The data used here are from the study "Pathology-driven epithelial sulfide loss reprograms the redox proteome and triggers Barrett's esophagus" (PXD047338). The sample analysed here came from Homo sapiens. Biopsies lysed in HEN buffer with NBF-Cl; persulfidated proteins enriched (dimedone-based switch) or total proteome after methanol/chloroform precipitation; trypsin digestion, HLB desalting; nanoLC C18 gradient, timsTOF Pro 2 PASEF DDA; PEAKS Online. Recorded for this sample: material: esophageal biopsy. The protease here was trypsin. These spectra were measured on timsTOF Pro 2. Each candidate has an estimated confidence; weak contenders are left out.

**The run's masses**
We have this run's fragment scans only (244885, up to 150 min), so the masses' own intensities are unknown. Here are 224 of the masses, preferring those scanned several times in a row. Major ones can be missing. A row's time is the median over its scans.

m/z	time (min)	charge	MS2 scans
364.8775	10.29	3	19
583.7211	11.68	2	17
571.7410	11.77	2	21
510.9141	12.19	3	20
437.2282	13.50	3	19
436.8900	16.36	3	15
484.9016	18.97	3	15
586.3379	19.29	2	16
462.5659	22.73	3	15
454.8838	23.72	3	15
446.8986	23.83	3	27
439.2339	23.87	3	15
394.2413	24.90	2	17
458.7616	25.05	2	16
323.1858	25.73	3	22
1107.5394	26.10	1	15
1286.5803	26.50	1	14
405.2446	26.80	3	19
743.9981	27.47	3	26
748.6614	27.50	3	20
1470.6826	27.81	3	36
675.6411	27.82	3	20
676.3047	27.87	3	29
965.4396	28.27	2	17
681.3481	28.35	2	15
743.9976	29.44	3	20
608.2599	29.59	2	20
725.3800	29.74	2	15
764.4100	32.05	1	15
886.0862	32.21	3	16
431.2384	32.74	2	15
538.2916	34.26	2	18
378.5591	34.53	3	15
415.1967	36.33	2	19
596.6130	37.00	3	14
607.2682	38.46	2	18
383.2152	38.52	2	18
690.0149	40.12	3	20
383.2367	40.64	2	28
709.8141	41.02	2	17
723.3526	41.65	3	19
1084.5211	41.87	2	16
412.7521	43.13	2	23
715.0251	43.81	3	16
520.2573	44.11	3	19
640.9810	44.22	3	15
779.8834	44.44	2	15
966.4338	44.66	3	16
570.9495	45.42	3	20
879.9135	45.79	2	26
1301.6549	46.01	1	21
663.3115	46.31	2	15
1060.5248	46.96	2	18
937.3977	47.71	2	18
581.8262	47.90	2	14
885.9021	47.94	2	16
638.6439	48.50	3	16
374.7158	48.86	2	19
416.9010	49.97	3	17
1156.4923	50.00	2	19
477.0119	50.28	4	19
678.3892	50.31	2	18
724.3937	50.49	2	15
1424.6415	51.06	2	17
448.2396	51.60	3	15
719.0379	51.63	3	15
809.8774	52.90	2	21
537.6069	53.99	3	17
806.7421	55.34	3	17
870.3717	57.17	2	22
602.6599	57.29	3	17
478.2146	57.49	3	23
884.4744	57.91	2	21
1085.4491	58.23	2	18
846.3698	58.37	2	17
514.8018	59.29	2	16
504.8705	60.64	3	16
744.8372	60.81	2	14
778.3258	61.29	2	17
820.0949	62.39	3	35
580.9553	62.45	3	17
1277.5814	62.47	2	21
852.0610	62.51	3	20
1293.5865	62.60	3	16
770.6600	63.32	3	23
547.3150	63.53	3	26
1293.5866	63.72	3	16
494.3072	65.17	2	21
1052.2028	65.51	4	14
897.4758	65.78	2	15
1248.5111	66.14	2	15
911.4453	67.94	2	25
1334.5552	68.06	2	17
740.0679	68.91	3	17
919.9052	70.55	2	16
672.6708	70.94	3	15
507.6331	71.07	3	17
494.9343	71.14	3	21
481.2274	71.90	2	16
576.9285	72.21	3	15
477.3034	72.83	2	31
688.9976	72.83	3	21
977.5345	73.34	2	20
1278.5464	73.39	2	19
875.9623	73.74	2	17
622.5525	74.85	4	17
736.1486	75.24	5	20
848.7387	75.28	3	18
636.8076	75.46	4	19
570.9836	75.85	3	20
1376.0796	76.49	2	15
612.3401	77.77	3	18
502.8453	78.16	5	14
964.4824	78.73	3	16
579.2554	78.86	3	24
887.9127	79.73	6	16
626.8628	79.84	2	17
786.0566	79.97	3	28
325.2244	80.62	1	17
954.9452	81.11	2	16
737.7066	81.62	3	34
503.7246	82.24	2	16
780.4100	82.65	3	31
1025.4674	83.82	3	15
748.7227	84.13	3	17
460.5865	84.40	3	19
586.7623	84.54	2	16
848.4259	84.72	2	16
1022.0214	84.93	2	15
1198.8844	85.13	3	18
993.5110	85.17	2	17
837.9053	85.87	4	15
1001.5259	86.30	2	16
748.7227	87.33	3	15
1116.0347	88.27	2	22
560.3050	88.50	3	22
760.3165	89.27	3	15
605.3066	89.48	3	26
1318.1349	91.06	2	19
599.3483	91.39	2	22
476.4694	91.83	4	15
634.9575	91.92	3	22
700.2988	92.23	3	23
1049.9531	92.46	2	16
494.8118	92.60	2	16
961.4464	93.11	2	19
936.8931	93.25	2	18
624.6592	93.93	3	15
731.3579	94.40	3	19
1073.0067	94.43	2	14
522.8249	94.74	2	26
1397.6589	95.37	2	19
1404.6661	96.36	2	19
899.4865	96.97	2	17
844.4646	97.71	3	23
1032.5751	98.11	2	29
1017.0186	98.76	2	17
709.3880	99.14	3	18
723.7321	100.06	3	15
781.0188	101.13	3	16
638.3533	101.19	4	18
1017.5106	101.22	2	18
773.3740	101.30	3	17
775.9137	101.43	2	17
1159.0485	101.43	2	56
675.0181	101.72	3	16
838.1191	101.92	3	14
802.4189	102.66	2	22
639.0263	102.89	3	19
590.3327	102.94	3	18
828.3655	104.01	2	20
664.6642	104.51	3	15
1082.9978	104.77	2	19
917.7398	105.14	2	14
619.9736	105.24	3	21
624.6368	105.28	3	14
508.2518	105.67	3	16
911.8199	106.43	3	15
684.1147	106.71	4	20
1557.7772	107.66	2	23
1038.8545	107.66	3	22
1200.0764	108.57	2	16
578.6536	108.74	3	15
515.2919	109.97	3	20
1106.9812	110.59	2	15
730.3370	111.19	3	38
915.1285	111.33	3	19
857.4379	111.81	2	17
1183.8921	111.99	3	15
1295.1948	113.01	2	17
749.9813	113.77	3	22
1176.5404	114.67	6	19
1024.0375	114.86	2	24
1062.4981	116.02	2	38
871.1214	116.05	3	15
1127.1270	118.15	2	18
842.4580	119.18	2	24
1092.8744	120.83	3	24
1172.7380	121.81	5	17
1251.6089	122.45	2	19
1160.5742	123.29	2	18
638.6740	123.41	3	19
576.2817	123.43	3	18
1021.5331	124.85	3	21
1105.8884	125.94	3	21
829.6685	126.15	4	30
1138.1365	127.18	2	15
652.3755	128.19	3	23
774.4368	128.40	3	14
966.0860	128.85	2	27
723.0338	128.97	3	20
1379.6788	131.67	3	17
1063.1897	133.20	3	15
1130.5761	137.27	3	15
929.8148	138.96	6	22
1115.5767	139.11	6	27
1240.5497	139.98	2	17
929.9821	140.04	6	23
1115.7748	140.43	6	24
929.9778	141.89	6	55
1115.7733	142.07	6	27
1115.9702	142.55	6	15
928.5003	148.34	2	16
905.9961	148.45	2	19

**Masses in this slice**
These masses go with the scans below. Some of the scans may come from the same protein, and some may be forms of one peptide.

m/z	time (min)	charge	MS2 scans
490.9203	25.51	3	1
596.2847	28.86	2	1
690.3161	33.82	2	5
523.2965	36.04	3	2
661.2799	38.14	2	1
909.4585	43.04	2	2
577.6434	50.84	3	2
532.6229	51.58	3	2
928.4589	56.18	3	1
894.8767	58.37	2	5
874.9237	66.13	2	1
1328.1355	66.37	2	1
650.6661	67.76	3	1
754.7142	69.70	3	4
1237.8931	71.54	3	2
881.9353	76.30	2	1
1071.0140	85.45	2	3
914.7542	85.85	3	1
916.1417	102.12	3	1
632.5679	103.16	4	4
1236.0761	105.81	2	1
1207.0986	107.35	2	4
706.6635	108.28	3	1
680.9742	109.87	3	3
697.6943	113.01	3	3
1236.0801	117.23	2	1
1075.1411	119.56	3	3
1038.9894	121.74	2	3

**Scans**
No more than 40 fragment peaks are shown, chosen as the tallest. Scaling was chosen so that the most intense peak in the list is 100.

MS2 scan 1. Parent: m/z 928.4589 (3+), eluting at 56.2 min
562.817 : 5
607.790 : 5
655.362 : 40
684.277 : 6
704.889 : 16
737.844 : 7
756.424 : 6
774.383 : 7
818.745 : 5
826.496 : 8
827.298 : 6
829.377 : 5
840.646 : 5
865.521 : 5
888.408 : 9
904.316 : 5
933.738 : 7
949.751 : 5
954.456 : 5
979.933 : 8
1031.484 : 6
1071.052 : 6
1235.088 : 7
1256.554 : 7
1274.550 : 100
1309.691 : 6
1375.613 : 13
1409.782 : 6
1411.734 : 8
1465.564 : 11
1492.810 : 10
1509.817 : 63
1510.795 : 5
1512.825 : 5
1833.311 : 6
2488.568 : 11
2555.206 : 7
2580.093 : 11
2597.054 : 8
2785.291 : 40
Peak annotations:
888.408: y(9)
1274.550: y(13)
1375.613: y(14)
737.844: y(15)++
826.496: b(8)
1309.691: b(13)
655.362: b(13)++
704.889: b(14)++
1509.817: b(15)
1235.088: b(25)++
1256.554: y(13)-H2O
1492.810: b(15)-NH3
Proposed sequence: KTLPLTTAPEAGEVTPSDSGGQEDSPAK (0.60)
From: Transforming acidic coiled-coil-containing protein 2 (TACC2, O95359), if the peptide is right

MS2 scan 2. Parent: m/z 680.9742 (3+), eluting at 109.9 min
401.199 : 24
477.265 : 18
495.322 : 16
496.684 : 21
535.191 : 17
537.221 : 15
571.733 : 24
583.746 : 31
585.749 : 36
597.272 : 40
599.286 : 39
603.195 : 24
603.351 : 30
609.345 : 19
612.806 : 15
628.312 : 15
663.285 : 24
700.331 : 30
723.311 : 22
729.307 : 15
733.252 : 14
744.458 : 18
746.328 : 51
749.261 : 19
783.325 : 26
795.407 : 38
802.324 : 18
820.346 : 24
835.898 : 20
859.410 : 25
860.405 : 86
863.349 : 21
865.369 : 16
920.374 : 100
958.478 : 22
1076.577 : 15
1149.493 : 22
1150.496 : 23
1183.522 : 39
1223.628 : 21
Peak annotations:
599.286: y(4)
746.328: y(5)
859.410: y(6)
958.478: y(7)
863.349: b(7)
920.374: b(8)
729.307: y(5)-NH3
795.407: y(6)-CH4SO
Proposed sequence: RDDM[Oxidation]ESLGYVLM[Oxidation]YFNR (0.90)
From: Casein kinase I isoform alpha (CSNK1A1, P48729)

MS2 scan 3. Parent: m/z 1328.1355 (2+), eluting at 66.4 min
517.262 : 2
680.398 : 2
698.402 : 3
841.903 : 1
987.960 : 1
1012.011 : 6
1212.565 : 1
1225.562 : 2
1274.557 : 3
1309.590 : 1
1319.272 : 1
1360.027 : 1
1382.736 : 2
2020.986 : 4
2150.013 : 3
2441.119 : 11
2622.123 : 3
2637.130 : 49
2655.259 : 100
Peak annotations:
517.262: y(5)
1274.557: y(13)
2441.119: y(25)
698.402: b(7)
1212.565: y(25)-NH3++
680.398: b(7)-H2O
2655.259: p
Proposed sequence: TLPLTTAPEAGEVTPSDSGGQEDSPAK (0.60)
From: Transforming acidic coiled-coil-containing protein 2 (TACC2, O95359), if the peptide is right

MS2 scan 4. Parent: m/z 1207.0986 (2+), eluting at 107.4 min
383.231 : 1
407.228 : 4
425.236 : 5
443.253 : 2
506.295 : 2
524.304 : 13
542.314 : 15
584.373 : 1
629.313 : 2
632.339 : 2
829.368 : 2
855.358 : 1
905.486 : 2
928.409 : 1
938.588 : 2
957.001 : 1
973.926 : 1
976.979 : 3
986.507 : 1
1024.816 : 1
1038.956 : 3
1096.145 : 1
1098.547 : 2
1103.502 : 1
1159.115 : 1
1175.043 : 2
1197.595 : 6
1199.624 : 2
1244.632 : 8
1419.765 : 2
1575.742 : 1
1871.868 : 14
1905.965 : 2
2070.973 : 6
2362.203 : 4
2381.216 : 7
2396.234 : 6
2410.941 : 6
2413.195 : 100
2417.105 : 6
Peak annotations:
632.339: y(6)
1244.632: y(11)
1871.868: y(17)
443.253: b(4)
542.314: b(5)
976.979: y(18)-H2O++
425.236: b(4)-H2O
524.304: b(5)-H2O
2413.195: p
Proposed sequence: EVLTVPEANSEPWTLDTLGGER (0.60)
From: Transforming acidic coiled-coil-containing protein 2 (TACC2, O95359), if the peptide is right

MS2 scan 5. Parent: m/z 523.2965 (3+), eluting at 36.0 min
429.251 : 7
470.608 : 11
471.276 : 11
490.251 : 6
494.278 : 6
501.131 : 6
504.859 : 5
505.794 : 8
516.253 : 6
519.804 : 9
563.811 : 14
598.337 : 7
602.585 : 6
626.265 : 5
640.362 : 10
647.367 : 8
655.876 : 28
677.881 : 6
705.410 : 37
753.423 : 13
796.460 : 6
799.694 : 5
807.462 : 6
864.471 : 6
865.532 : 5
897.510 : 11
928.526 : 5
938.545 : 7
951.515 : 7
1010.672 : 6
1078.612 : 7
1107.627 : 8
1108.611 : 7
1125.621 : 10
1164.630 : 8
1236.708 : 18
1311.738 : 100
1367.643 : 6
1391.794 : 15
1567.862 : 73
Peak annotations:
640.362: y(6)
796.460: y(7)
897.510: y(8)
505.794: y(9)++
1125.621: y(10)
655.876: y(12)++
705.410: y(13)++
470.608: y(13)+++
928.526: b(9)
598.337: b(12)++
1107.627: y(10)-H2O
1108.611: y(10)-NH3
1236.708: y(11)-NH3
647.367: y(12)-NH3++
1391.794: y(13)-H2O
1567.862: p
Proposed sequence: SAVGKDLTRPLGPEK (0.99)
From: Transforming acidic coiled-coil-containing protein 2 (TACC2, O95359)

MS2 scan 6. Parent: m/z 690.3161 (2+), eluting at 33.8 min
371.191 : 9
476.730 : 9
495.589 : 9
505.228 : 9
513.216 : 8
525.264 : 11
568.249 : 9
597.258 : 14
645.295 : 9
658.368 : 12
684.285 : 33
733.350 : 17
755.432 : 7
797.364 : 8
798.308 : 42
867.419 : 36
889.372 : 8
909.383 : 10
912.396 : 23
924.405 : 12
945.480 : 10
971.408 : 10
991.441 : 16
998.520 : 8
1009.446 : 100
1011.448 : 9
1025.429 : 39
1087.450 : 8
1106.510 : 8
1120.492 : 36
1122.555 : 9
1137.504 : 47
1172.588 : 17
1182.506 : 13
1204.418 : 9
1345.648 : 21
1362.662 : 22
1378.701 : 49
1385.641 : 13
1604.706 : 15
Peak annotations:
597.258: y(5)
684.285: y(6)
797.364: y(7)
912.396: y(8)
1009.446: y(9)
505.228: y(9)++
1137.504: y(10)
371.191: b(3)
991.441: y(9)-H2O
Proposed sequence: LEQPDLSSEM[Oxidation]SK (0.99)
From: General transcription factor 3C polypeptide 2 (GTF3C2, Q8WUA4)

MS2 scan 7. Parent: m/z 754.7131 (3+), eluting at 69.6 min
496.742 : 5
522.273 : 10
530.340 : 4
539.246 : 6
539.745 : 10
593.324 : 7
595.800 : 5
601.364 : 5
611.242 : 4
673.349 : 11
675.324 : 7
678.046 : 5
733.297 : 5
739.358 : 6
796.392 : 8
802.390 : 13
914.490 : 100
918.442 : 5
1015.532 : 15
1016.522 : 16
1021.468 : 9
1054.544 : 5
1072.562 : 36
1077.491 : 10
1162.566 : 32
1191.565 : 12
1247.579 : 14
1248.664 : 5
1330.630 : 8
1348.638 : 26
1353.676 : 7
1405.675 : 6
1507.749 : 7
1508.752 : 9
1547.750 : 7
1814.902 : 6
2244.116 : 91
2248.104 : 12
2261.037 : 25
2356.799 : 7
Peak annotations:
601.364: y(5)
914.490: y(8)
1015.532: y(9)
1072.562: y(10)
593.324: y(11)++
673.349: b(6)
802.390: b(7)
1077.491: b(10)
539.246: b(10)++
1247.579: b(12)
1348.638: b(13)
1054.544: y(10)-H2O
1330.630: b(13)-H2O
Proposed sequence: SSQKELEAM[Oxidation]GLGTPSEAIEIR (0.90)
From: a variant or close relative of Transforming acidic coiled-coil-containing protein 2 (TACC2, O95359)

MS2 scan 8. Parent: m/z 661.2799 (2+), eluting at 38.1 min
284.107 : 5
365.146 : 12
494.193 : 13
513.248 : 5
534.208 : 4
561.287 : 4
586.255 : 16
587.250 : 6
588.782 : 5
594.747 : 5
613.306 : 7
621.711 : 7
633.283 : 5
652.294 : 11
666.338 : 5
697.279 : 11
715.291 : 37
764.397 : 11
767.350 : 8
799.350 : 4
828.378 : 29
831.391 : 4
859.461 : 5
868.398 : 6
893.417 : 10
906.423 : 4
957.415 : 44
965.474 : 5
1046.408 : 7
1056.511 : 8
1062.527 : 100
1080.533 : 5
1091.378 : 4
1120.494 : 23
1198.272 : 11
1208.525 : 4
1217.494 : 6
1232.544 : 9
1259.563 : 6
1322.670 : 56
Peak annotations:
586.255: y(4)
715.291: y(5)
828.378: y(6)
957.415: y(7)
1120.494: y(8)
365.146: b(3)
494.193: b(4)
1046.408: b(8)
697.279: y(5)-H2O
Proposed sequence: NSYEIEYM[Oxidation]EK (0.99)
From: Transforming acidic coiled-coil-containing protein 2 (TACC2, O95359)

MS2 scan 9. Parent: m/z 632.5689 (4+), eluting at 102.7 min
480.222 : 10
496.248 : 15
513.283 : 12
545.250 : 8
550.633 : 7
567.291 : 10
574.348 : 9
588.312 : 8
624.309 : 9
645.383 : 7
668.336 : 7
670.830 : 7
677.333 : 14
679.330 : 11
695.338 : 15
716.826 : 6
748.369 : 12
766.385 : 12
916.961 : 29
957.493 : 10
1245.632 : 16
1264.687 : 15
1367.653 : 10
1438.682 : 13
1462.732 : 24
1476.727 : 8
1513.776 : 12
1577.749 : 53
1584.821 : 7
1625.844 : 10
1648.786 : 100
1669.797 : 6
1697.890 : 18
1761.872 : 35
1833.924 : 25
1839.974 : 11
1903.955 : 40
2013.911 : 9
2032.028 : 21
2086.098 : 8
Peak annotations:
496.248: y(4)
567.291: y(5)
695.338: y(6)
766.385: y(7)
670.830: y(12)++
1513.776: b(15)
1761.872: b(17)
916.961: b(18)++
2032.028: b(20)
677.333: y(6)-H2O
748.369: y(7)-H2O
Proposed sequence: AQPSASLGVGYRTQPM[Oxidation]TAQAASYR (0.90)
From: RNA-binding protein 14 (RBM14, Q96PK6)

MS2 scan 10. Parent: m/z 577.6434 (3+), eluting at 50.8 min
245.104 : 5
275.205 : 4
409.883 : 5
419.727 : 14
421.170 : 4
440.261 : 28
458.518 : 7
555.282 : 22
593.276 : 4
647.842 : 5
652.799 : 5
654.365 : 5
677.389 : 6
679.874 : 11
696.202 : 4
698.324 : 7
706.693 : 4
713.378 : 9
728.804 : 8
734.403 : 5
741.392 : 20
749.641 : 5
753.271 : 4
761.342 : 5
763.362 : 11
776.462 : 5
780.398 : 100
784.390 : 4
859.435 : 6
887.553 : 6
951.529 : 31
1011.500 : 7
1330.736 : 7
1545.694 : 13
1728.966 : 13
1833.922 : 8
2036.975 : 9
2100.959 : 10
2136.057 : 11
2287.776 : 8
Peak annotations:
440.261: y(4)
555.282: y(5)
780.398: y(7)
741.392: b(7)
419.727: b(8)++
951.529: b(9)
763.362: y(7)-NH3
654.365: internal-PLKPM[Oxidation]A
Proposed sequence: SPLKPM[Oxidation]APIPQDPAPR (0.90)
From: Transforming acidic coiled-coil-containing protein 2 (TACC2, O95359)

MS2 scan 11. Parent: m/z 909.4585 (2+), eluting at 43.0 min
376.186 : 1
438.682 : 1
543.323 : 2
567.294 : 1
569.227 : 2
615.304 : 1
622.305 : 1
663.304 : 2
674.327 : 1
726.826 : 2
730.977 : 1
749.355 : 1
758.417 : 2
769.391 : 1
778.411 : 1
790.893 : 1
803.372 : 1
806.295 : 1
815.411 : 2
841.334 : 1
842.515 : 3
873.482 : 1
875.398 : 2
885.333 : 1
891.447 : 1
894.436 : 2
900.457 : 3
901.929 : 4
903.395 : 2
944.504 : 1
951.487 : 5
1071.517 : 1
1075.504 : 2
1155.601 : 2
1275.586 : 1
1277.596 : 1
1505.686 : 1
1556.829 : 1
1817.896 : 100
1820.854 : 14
Peak annotations:
543.323: y(5)
873.482: y(8)
944.504: y(9)
1155.601: y(11)
778.411: y(15)++
376.186: b(3)
663.304: b(6)
1275.586: b(12)
769.391: y(15)-H2O++
900.457: p-H2O++
1817.896: p
Proposed sequence: VM[Dioxidation]LGETNPADSKPGTIR (0.40)
From: Isoform 3 of Nucleoside diphosphate kinase B (NME2, P22392-2) (or a close relative), if the peptide is right

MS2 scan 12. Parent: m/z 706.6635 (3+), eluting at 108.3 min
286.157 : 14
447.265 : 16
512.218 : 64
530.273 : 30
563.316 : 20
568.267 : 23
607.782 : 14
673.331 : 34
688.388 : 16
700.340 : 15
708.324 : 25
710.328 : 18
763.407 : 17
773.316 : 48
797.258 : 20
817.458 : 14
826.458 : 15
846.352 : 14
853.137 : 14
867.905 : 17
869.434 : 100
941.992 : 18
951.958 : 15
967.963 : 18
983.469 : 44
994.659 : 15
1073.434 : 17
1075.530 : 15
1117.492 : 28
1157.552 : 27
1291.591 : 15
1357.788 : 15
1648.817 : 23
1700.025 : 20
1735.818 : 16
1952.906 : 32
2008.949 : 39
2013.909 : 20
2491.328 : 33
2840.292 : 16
Peak annotations:
773.316: y(6)
983.469: y(8)
951.958: y(16)++
869.434: b(8)
568.267: b(10)++
673.331: b(12)++
867.905: b(15)++
1952.906: y(17)-CH4SO
1117.492: b(10)-H2O
607.782: b(11)-H2O++
Proposed sequence: TNGKEPELLEPIPYEFM[Oxidation]A, carrying an aluminium ion in place of three protons (+23.958 Da) at an undetermined site (0.40)
From: Large ribosomal subunit protein eL21 (RPL21, P46778), if the peptide is right

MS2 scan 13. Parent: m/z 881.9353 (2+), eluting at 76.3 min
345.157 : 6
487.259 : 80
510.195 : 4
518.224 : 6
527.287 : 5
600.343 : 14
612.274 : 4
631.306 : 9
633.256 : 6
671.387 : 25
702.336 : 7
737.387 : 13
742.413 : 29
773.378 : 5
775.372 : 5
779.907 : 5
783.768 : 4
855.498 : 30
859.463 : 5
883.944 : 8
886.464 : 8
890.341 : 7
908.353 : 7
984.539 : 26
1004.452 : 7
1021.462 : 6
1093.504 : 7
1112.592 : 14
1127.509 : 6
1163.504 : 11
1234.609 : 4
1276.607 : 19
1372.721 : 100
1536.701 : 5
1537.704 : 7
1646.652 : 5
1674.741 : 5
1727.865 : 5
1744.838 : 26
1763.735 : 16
Peak annotations: none
Proposed sequence: no confident match

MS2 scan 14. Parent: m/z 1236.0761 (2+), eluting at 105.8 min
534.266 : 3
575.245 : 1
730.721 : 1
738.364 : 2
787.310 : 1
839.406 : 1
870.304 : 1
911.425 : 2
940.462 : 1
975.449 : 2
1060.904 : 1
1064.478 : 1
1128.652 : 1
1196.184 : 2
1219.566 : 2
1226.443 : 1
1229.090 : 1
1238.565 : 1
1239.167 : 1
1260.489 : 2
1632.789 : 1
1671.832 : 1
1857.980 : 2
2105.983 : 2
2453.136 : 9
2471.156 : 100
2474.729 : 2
Peak annotations:
534.266: y(4)
738.364: y(6)
839.406: y(7)
1632.789: b(17)
2471.156: p
Proposed sequence: QGTSGGVDTSSEQIATLTGFPDFR (0.60)
From: Transforming acidic coiled-coil-containing protein 2 (TACC2, O95359), if the peptide is right

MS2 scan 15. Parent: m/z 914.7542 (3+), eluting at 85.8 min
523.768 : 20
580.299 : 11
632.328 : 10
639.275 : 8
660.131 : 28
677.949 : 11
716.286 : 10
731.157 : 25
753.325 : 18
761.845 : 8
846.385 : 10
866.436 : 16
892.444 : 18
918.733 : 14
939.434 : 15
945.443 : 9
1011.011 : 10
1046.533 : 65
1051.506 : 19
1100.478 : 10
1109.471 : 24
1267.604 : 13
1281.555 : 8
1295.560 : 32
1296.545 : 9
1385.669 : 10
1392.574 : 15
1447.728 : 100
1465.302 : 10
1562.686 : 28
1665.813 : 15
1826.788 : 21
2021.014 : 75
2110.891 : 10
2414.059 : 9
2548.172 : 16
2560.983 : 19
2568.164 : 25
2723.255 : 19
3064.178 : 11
Peak annotations:
632.328: y(5)
866.436: y(7)
1051.506: y(9)
1447.728: y(13)
1109.471: b(11)
1295.560: b(12)
846.385: b(16)++
2568.164: b(24)
639.275: b(12)-H2O++
Proposed sequence: EDERPEGPGAAWPGLEGQAYSQLER (0.90)
From: Transforming acidic coiled-coil-containing protein 2 (TACC2, O95359)

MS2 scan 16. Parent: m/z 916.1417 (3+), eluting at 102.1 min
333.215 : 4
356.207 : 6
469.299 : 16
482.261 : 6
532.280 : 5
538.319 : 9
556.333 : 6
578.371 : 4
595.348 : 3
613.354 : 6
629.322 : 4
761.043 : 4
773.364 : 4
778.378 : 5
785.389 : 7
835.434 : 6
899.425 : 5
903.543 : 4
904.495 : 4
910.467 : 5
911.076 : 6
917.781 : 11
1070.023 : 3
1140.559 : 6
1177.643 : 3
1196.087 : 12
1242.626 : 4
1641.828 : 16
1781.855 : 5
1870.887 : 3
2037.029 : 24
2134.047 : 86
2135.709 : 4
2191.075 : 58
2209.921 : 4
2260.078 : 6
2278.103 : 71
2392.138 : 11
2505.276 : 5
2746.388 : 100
Peak annotations:
532.280: y(5)
785.389: y(14)++
2134.047: y(20)
2191.075: y(21)
2278.103: y(22)
1196.087: y(23)++
835.434: y(24)+++
469.299: b(4)
556.333: b(5)
613.354: b(6)
1177.643: b(12)
2260.078: y(22)-H2O
538.319: b(5)-H2O
595.348: b(6)-H2O
910.467: p-NH3+++
2746.388: p
Proposed sequence: ELLLSGPPEVAAPDTPYLHVDSAAQR (0.90)
From: Transforming acidic coiled-coil-containing protein 2 (TACC2, O95359)

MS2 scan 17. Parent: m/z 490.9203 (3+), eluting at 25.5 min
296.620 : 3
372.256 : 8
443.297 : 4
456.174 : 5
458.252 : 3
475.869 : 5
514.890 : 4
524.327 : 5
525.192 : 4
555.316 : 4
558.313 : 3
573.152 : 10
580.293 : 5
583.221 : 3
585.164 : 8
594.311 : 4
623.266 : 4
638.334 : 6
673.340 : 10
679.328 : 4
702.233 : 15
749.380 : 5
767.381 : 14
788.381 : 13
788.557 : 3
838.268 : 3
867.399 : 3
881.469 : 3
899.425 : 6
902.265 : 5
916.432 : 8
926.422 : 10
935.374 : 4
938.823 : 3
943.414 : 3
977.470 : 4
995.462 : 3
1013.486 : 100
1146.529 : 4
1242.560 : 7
Peak annotations:
372.256: y(3)
443.297: y(4)
558.313: y(5)
673.340: y(6)
788.381: y(7)
916.432: y(8)
1013.486: y(9)
679.328: y(13)++
458.252: b(5)
555.316: b(6)
899.425: y(8)-NH3
995.462: y(9)-H2O
Proposed sequence: IGSSLPQDDDAPKK (0.99)
From: Transforming acidic coiled-coil-containing protein 2 (TACC2, O95359)

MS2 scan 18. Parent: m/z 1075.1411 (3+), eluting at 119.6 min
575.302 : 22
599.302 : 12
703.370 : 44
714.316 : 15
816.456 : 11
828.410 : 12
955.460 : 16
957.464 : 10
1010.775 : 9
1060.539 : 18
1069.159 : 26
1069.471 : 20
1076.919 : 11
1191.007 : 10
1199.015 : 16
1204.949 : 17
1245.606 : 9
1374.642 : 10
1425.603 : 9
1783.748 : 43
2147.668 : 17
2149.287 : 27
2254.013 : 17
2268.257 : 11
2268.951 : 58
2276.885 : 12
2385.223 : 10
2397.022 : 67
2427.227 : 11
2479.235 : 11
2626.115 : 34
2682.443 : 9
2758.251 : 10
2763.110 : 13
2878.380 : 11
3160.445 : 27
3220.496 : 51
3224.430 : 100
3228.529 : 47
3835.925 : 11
Peak annotations:
703.370: y(6)
816.456: y(7)
1245.606: y(11)
1374.642: y(12)
1783.748: y(15)
2268.951: y(19)
2397.022: y(20)
1199.015: y(20)++
599.302: b(5)
955.460: b(8)
1425.603: y(24)-NH3++
1069.471: p-NH3+++
Proposed sequence: IDQIEDLQDQLEDM[Oxidation]M[Oxidation]EDANEIQEALSR (0.90)
From: Charged multivesicular body protein 5 (CHMP5, Q9NZZ3)

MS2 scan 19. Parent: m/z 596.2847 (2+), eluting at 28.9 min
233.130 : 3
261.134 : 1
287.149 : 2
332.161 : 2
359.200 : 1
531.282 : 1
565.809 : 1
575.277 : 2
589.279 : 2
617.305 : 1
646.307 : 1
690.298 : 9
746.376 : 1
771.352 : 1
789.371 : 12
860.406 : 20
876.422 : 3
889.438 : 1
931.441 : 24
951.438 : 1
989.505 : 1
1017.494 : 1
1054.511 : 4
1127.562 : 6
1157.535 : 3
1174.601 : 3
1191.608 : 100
Peak annotations:
359.200: y(3)
575.277: y(5)
690.298: y(6)
789.371: y(7)
860.406: y(8)
931.441: y(9)
332.161: b(3)
617.305: b(6)
771.352: y(7)-H2O
233.130: a(2)
Proposed sequence: M[Oxidation]IAAVDTDSPR (0.99)
From: Apoptosis regulator BAX (BAX, Q07812)

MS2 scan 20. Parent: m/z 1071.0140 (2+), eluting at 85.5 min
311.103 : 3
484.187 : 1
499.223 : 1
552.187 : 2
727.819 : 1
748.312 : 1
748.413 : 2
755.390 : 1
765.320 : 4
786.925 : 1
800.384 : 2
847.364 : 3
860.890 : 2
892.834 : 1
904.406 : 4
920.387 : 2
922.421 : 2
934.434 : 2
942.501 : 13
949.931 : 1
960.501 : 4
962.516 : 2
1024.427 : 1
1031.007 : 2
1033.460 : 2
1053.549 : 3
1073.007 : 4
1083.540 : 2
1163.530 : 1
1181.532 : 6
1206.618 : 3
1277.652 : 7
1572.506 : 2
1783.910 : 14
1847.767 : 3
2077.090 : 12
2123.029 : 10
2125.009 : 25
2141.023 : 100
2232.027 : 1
Peak annotations:
1206.618: y(10)
1277.652: y(11)
786.925: y(14)++
311.103: b(2)
765.320: b(7)
847.364: b(8)-NH3
2141.023: p
Proposed sequence: YM[Oxidation]NSGPVVAM[Dioxidation]VWEGLNVVK (0.20); else YM[Oxidation]NSGPVVAMVW[Dioxidation]EGLNVVK (0.05)
From: Isoform 3 of Nucleoside diphosphate kinase B (NME2, P22392-2) (or a close relative), if the peptide is right

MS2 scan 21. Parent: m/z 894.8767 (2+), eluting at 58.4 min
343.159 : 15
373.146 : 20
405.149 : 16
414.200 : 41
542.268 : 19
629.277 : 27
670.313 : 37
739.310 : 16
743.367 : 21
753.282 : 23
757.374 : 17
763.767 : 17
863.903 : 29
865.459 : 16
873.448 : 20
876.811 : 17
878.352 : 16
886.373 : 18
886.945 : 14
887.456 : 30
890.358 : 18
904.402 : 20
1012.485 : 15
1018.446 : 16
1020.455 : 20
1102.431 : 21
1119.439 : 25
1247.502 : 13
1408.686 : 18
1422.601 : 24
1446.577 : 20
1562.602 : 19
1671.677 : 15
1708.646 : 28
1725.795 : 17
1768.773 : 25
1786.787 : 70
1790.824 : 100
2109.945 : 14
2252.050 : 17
Peak annotations:
1119.439: y(9)
1247.502: y(10)
1446.577: y(12)
343.159: b(3)
414.200: b(4)
670.313: b(6)
904.402: b(8)
1018.446: b(9)
1422.601: b(12)
753.282: y(6)-H2O
1102.431: y(9)-NH3
886.373: p-NH3++
Proposed sequence: DNLAQQSFNM[Oxidation]EQANY (0.99)
From: Charged multivesicular body protein 5 (CHMP5, Q9NZZ3)

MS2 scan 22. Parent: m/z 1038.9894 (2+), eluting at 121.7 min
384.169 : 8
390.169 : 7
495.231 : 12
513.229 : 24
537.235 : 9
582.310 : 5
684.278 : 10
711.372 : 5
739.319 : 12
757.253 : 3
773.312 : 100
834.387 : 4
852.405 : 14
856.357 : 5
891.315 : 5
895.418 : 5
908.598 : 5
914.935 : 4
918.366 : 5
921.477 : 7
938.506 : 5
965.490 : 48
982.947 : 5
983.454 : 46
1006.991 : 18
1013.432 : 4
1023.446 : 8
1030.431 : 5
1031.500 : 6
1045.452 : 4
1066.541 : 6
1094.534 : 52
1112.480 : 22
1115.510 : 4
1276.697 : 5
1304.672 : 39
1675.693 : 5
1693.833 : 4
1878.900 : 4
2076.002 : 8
Peak annotations:
773.312: y(6)
983.454: y(8)
1112.480: y(9)
1878.900: y(16)
513.229: b(5)
739.319: b(7)
852.405: b(8)
965.490: b(9)
1094.534: b(10)
1304.672: b(12)
1693.833: b(15)
834.387: b(8)-H2O
1066.541: a(10)
1006.991: p-CH4SO++
537.235: internal-PYEF
582.310: internal-PELLE
Proposed sequence: TN[Ammonia-loss]GKEPELLEPIPYEFM[Oxidation]A (0.40)
From: Large ribosomal subunit protein eL21 (RPL21, P46778), if the peptide is right

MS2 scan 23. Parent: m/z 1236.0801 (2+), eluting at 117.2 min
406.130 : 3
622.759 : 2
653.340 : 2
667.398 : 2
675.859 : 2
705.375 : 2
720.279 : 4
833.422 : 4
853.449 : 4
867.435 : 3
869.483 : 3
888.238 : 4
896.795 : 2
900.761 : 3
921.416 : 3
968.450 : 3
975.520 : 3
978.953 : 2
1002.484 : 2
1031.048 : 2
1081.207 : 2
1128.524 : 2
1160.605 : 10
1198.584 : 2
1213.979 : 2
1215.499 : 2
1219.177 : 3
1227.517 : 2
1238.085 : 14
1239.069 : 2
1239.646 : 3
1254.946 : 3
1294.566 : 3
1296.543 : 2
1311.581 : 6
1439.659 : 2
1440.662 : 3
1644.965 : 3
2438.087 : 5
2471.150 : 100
Peak annotations:
867.435: y(7)
1160.605: y(10)
1128.524: y(19)++
720.279: b(6)
1311.581: b(11)
1294.566: b(11)-NH3
Proposed sequence: SQEDPYLSIYDPPVPDFTIM[Oxidation]K (0.60)
From: Mannose-6-phosphate isomerase (MPI, P34949), if the peptide is right

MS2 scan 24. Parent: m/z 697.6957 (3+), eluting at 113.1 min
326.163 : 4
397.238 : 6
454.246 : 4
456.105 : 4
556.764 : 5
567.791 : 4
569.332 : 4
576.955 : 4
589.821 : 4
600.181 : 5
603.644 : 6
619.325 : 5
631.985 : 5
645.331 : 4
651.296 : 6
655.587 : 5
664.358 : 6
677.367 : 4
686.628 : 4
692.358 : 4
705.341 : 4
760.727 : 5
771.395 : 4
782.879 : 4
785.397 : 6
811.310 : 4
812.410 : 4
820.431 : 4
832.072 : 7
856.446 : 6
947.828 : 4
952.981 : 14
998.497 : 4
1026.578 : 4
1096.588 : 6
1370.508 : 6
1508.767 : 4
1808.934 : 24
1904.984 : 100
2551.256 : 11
Peak annotations:
326.163: y(6)++
998.497: y(9)
820.431: y(15)++
1904.984: y(18)
952.981: y(18)++
664.358: b(13)++
Proposed sequence: VSPPAADVLKDFSLAGNFSR (0.90)
From: Transforming acidic coiled-coil-containing protein 2 (TACC2, O95359)

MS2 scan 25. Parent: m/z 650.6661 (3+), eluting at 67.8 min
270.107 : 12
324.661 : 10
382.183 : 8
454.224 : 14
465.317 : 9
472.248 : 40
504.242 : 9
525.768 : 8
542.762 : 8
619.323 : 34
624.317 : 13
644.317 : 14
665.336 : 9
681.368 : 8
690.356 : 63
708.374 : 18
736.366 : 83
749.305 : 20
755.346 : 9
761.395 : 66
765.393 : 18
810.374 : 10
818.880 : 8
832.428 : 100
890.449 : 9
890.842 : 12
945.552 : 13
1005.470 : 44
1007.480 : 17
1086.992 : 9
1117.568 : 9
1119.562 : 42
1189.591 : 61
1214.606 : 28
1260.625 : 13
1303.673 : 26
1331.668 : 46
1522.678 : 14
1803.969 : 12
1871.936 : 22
Peak annotations:
472.248: y(4)
619.323: y(5)
690.356: y(6)
761.395: y(7)
832.428: y(8)
1117.568: y(11)
1214.606: y(12)
665.336: b(6)
736.366: b(7)
890.449: b(9)
1005.470: b(10)
1189.591: b(12)
1260.625: b(13)
1331.668: b(14)
324.661: b(6)-NH3++
708.374: a(7)
1303.673: a(14)
270.107: internal-PGD
Proposed sequence: REPAPNAPGDIAAAFPAER (0.99)
From: Transforming acidic coiled-coil-containing protein 2 (TACC2, O95359)

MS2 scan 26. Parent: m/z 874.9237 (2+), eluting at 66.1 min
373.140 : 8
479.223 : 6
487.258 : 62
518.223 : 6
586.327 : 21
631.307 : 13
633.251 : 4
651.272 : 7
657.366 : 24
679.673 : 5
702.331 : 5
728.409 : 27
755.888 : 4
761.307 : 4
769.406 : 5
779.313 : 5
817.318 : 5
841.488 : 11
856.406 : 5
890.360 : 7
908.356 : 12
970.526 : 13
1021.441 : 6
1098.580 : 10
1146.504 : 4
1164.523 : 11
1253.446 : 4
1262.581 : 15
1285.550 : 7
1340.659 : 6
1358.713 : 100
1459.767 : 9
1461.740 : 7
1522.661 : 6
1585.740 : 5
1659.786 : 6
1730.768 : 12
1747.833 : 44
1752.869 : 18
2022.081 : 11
Peak annotations:
487.258: y(5)
586.327: y(6)
657.366: y(7)
728.409: y(8)
841.488: y(9)
970.526: y(10)
1098.580: y(11)
1358.713: y(13)
1459.767: y(14)
651.272: b(6)
779.313: b(7)
908.356: b(8)
1021.441: b(9)
1262.581: b(12)
373.140: b(4)-H2O
633.251: b(6)-H2O
761.307: b(7)-H2O
890.360: b(8)-H2O
1146.504: b(11)-NH3
518.223: internal-PYQE
631.307: internal-PYQEI
Proposed sequence: DSSTPYQEIAAVPSAGR (0.99)
From: Transforming acidic coiled-coil-containing protein 2 (TACC2, O95359)

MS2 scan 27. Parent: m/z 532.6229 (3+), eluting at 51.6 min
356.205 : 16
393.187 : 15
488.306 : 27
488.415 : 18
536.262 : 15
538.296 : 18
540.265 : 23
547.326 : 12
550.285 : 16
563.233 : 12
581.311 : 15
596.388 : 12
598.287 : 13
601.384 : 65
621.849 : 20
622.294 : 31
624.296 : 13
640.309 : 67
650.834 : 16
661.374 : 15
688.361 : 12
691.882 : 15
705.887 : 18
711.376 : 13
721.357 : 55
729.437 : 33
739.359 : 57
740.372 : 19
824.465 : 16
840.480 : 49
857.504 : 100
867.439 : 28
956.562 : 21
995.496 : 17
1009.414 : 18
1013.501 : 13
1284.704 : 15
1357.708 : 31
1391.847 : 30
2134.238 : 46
Peak annotations:
488.306: y(4)
601.384: y(5)
729.437: y(6)
857.504: y(7)
956.562: y(8)
640.309: b(6)
739.359: b(7)
867.439: b(8)
995.496: b(9)
840.480: y(7)-NH3
393.187: b(4)-H2O
622.294: b(6)-H2O
721.357: b(7)-H2O
711.376: a(7)
Proposed sequence: SVSHQTVQQLVLEK (0.90)
From: Transforming acidic coiled-coil-containing protein 2 (TACC2, O95359)

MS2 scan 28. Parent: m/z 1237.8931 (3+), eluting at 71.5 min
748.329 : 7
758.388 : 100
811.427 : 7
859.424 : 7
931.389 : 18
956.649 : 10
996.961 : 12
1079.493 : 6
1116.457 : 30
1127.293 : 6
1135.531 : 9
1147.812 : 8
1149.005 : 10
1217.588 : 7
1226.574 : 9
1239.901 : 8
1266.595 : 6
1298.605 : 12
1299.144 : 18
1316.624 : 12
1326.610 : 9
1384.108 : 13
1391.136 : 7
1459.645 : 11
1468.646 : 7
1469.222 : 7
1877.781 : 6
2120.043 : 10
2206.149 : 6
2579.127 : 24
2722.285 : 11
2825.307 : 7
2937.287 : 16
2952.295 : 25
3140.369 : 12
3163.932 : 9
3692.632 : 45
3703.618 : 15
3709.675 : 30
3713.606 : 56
Peak annotations:
758.388: y(6)
859.424: y(7)
1316.624: y(12)
996.961: y(19)++
931.389: b(10)
1116.457: b(12)
1298.605: y(12)-H2O
Proposed sequence: GQPGNAYDGAGQPSAAYLSM[Oxidation]SQGAVANANSTPPPYER as its M+1 isotope (0.25); else GQPGNAYDGAGQPSAAYLSM[Oxidation]SQ[Deamidated]GAVANANSTPPPYER (0.20)
From: RNA-binding protein 14 (RBM14, Q96PK6), if the peptide is right

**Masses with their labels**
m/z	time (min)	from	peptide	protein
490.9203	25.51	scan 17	IGSSLPQDDDAPKK	TACC2
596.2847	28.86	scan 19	M[Oxidation]IAAVDTDSPR	BAX
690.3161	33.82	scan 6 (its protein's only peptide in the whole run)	LEQPDLSSEM[Oxidation]SK	GTF3C2 (rests on one peptide)
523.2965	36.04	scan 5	SAVGKDLTRPLGPEK	TACC2
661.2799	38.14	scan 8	NSYEIEYM[Oxidation]EK	TACC2
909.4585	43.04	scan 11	VM[Dioxidation]LGETNPADSKPGTIR (only a guess)	NME2 (or a close relative), if the peptide is right
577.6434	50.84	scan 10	SPLKPM[Oxidation]APIPQDPAPR	TACC2
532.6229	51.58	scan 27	SVSHQTVQQLVLEK	TACC2
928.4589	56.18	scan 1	KTLPLTTAPEAGEVTPSDSGGQEDSPAK (uncertain)	TACC2, if the peptide is right
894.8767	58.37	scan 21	DNLAQQSFNM[Oxidation]EQANY	CHMP5
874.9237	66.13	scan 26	DSSTPYQEIAAVPSAGR	TACC2
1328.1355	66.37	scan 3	TLPLTTAPEAGEVTPSDSGGQEDSPAK (uncertain)	TACC2, if the peptide is right
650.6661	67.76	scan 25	REPAPNAPGDIAAAFPAER	TACC2
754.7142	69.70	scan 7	SSQKELEAM[Oxidation]GLGTPSEAIEIR	a variant or close relative of TACC2
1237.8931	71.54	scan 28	GQPGNAYDGAGQPSAAYLSM[Oxidation]SQGAVANANSTPPPYER as its M+1 isotope (only a guess)	RBM14, if the peptide is right
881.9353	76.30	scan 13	unlabelled	-
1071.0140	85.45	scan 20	YM[Oxidation]NSGPVVAM[Dioxidation]VWEGLNVVK (only a guess)	NME2 (or a close relative), if the peptide is right
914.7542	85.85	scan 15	EDERPEGPGAAWPGLEGQAYSQLER	TACC2
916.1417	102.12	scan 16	ELLLSGPPEVAAPDTPYLHVDSAAQR	TACC2
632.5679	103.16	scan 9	AQPSASLGVGYRTQPM[Oxidation]TAQAASYR	RBM14
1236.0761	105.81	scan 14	QGTSGGVDTSSEQIATLTGFPDFR (uncertain)	TACC2, if the peptide is right
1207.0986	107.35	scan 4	EVLTVPEANSEPWTLDTLGGER (uncertain)	TACC2, if the peptide is right
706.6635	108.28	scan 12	TNGKEPELLEPIPYEFM[Oxidation]A with an aluminium ion in place of three protons (+23.958 Da) (unlocalised) (only a guess)	RPL21, if the peptide is right
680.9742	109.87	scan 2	RDDM[Oxidation]ESLGYVLM[Oxidation]YFNR	CSNK1A1
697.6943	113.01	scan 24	VSPPAADVLKDFSLAGNFSR	TACC2
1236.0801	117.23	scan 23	SQEDPYLSIYDPPVPDFTIM[Oxidation]K (uncertain)	MPI, if the peptide is right
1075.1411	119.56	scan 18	IDQIEDLQDQLEDM[Oxidation]M[Oxidation]EDANEIQEALSR	CHMP5
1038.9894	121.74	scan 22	TN[Ammonia-loss]GKEPELLEPIPYEFM[Oxidation]A (only a guess)	RPL21, if the peptide is right

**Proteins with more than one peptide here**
- Scans 5, 7, 8, 10, 15, 16, 17, 24, 25, 26 and 27: 11 peptides of Transforming acidic coiled-coil-containing protein 2 (TACC2, O95359) or of its close relatives. Scans 1, 3, 4 and 14 may belong here too.
- Scans 18 and 21: 2 peptides of Charged multivesicular body protein 5 (CHMP5, Q9NZZ3). These scans cover residues 80-94 and 125-151 of its 219 residues.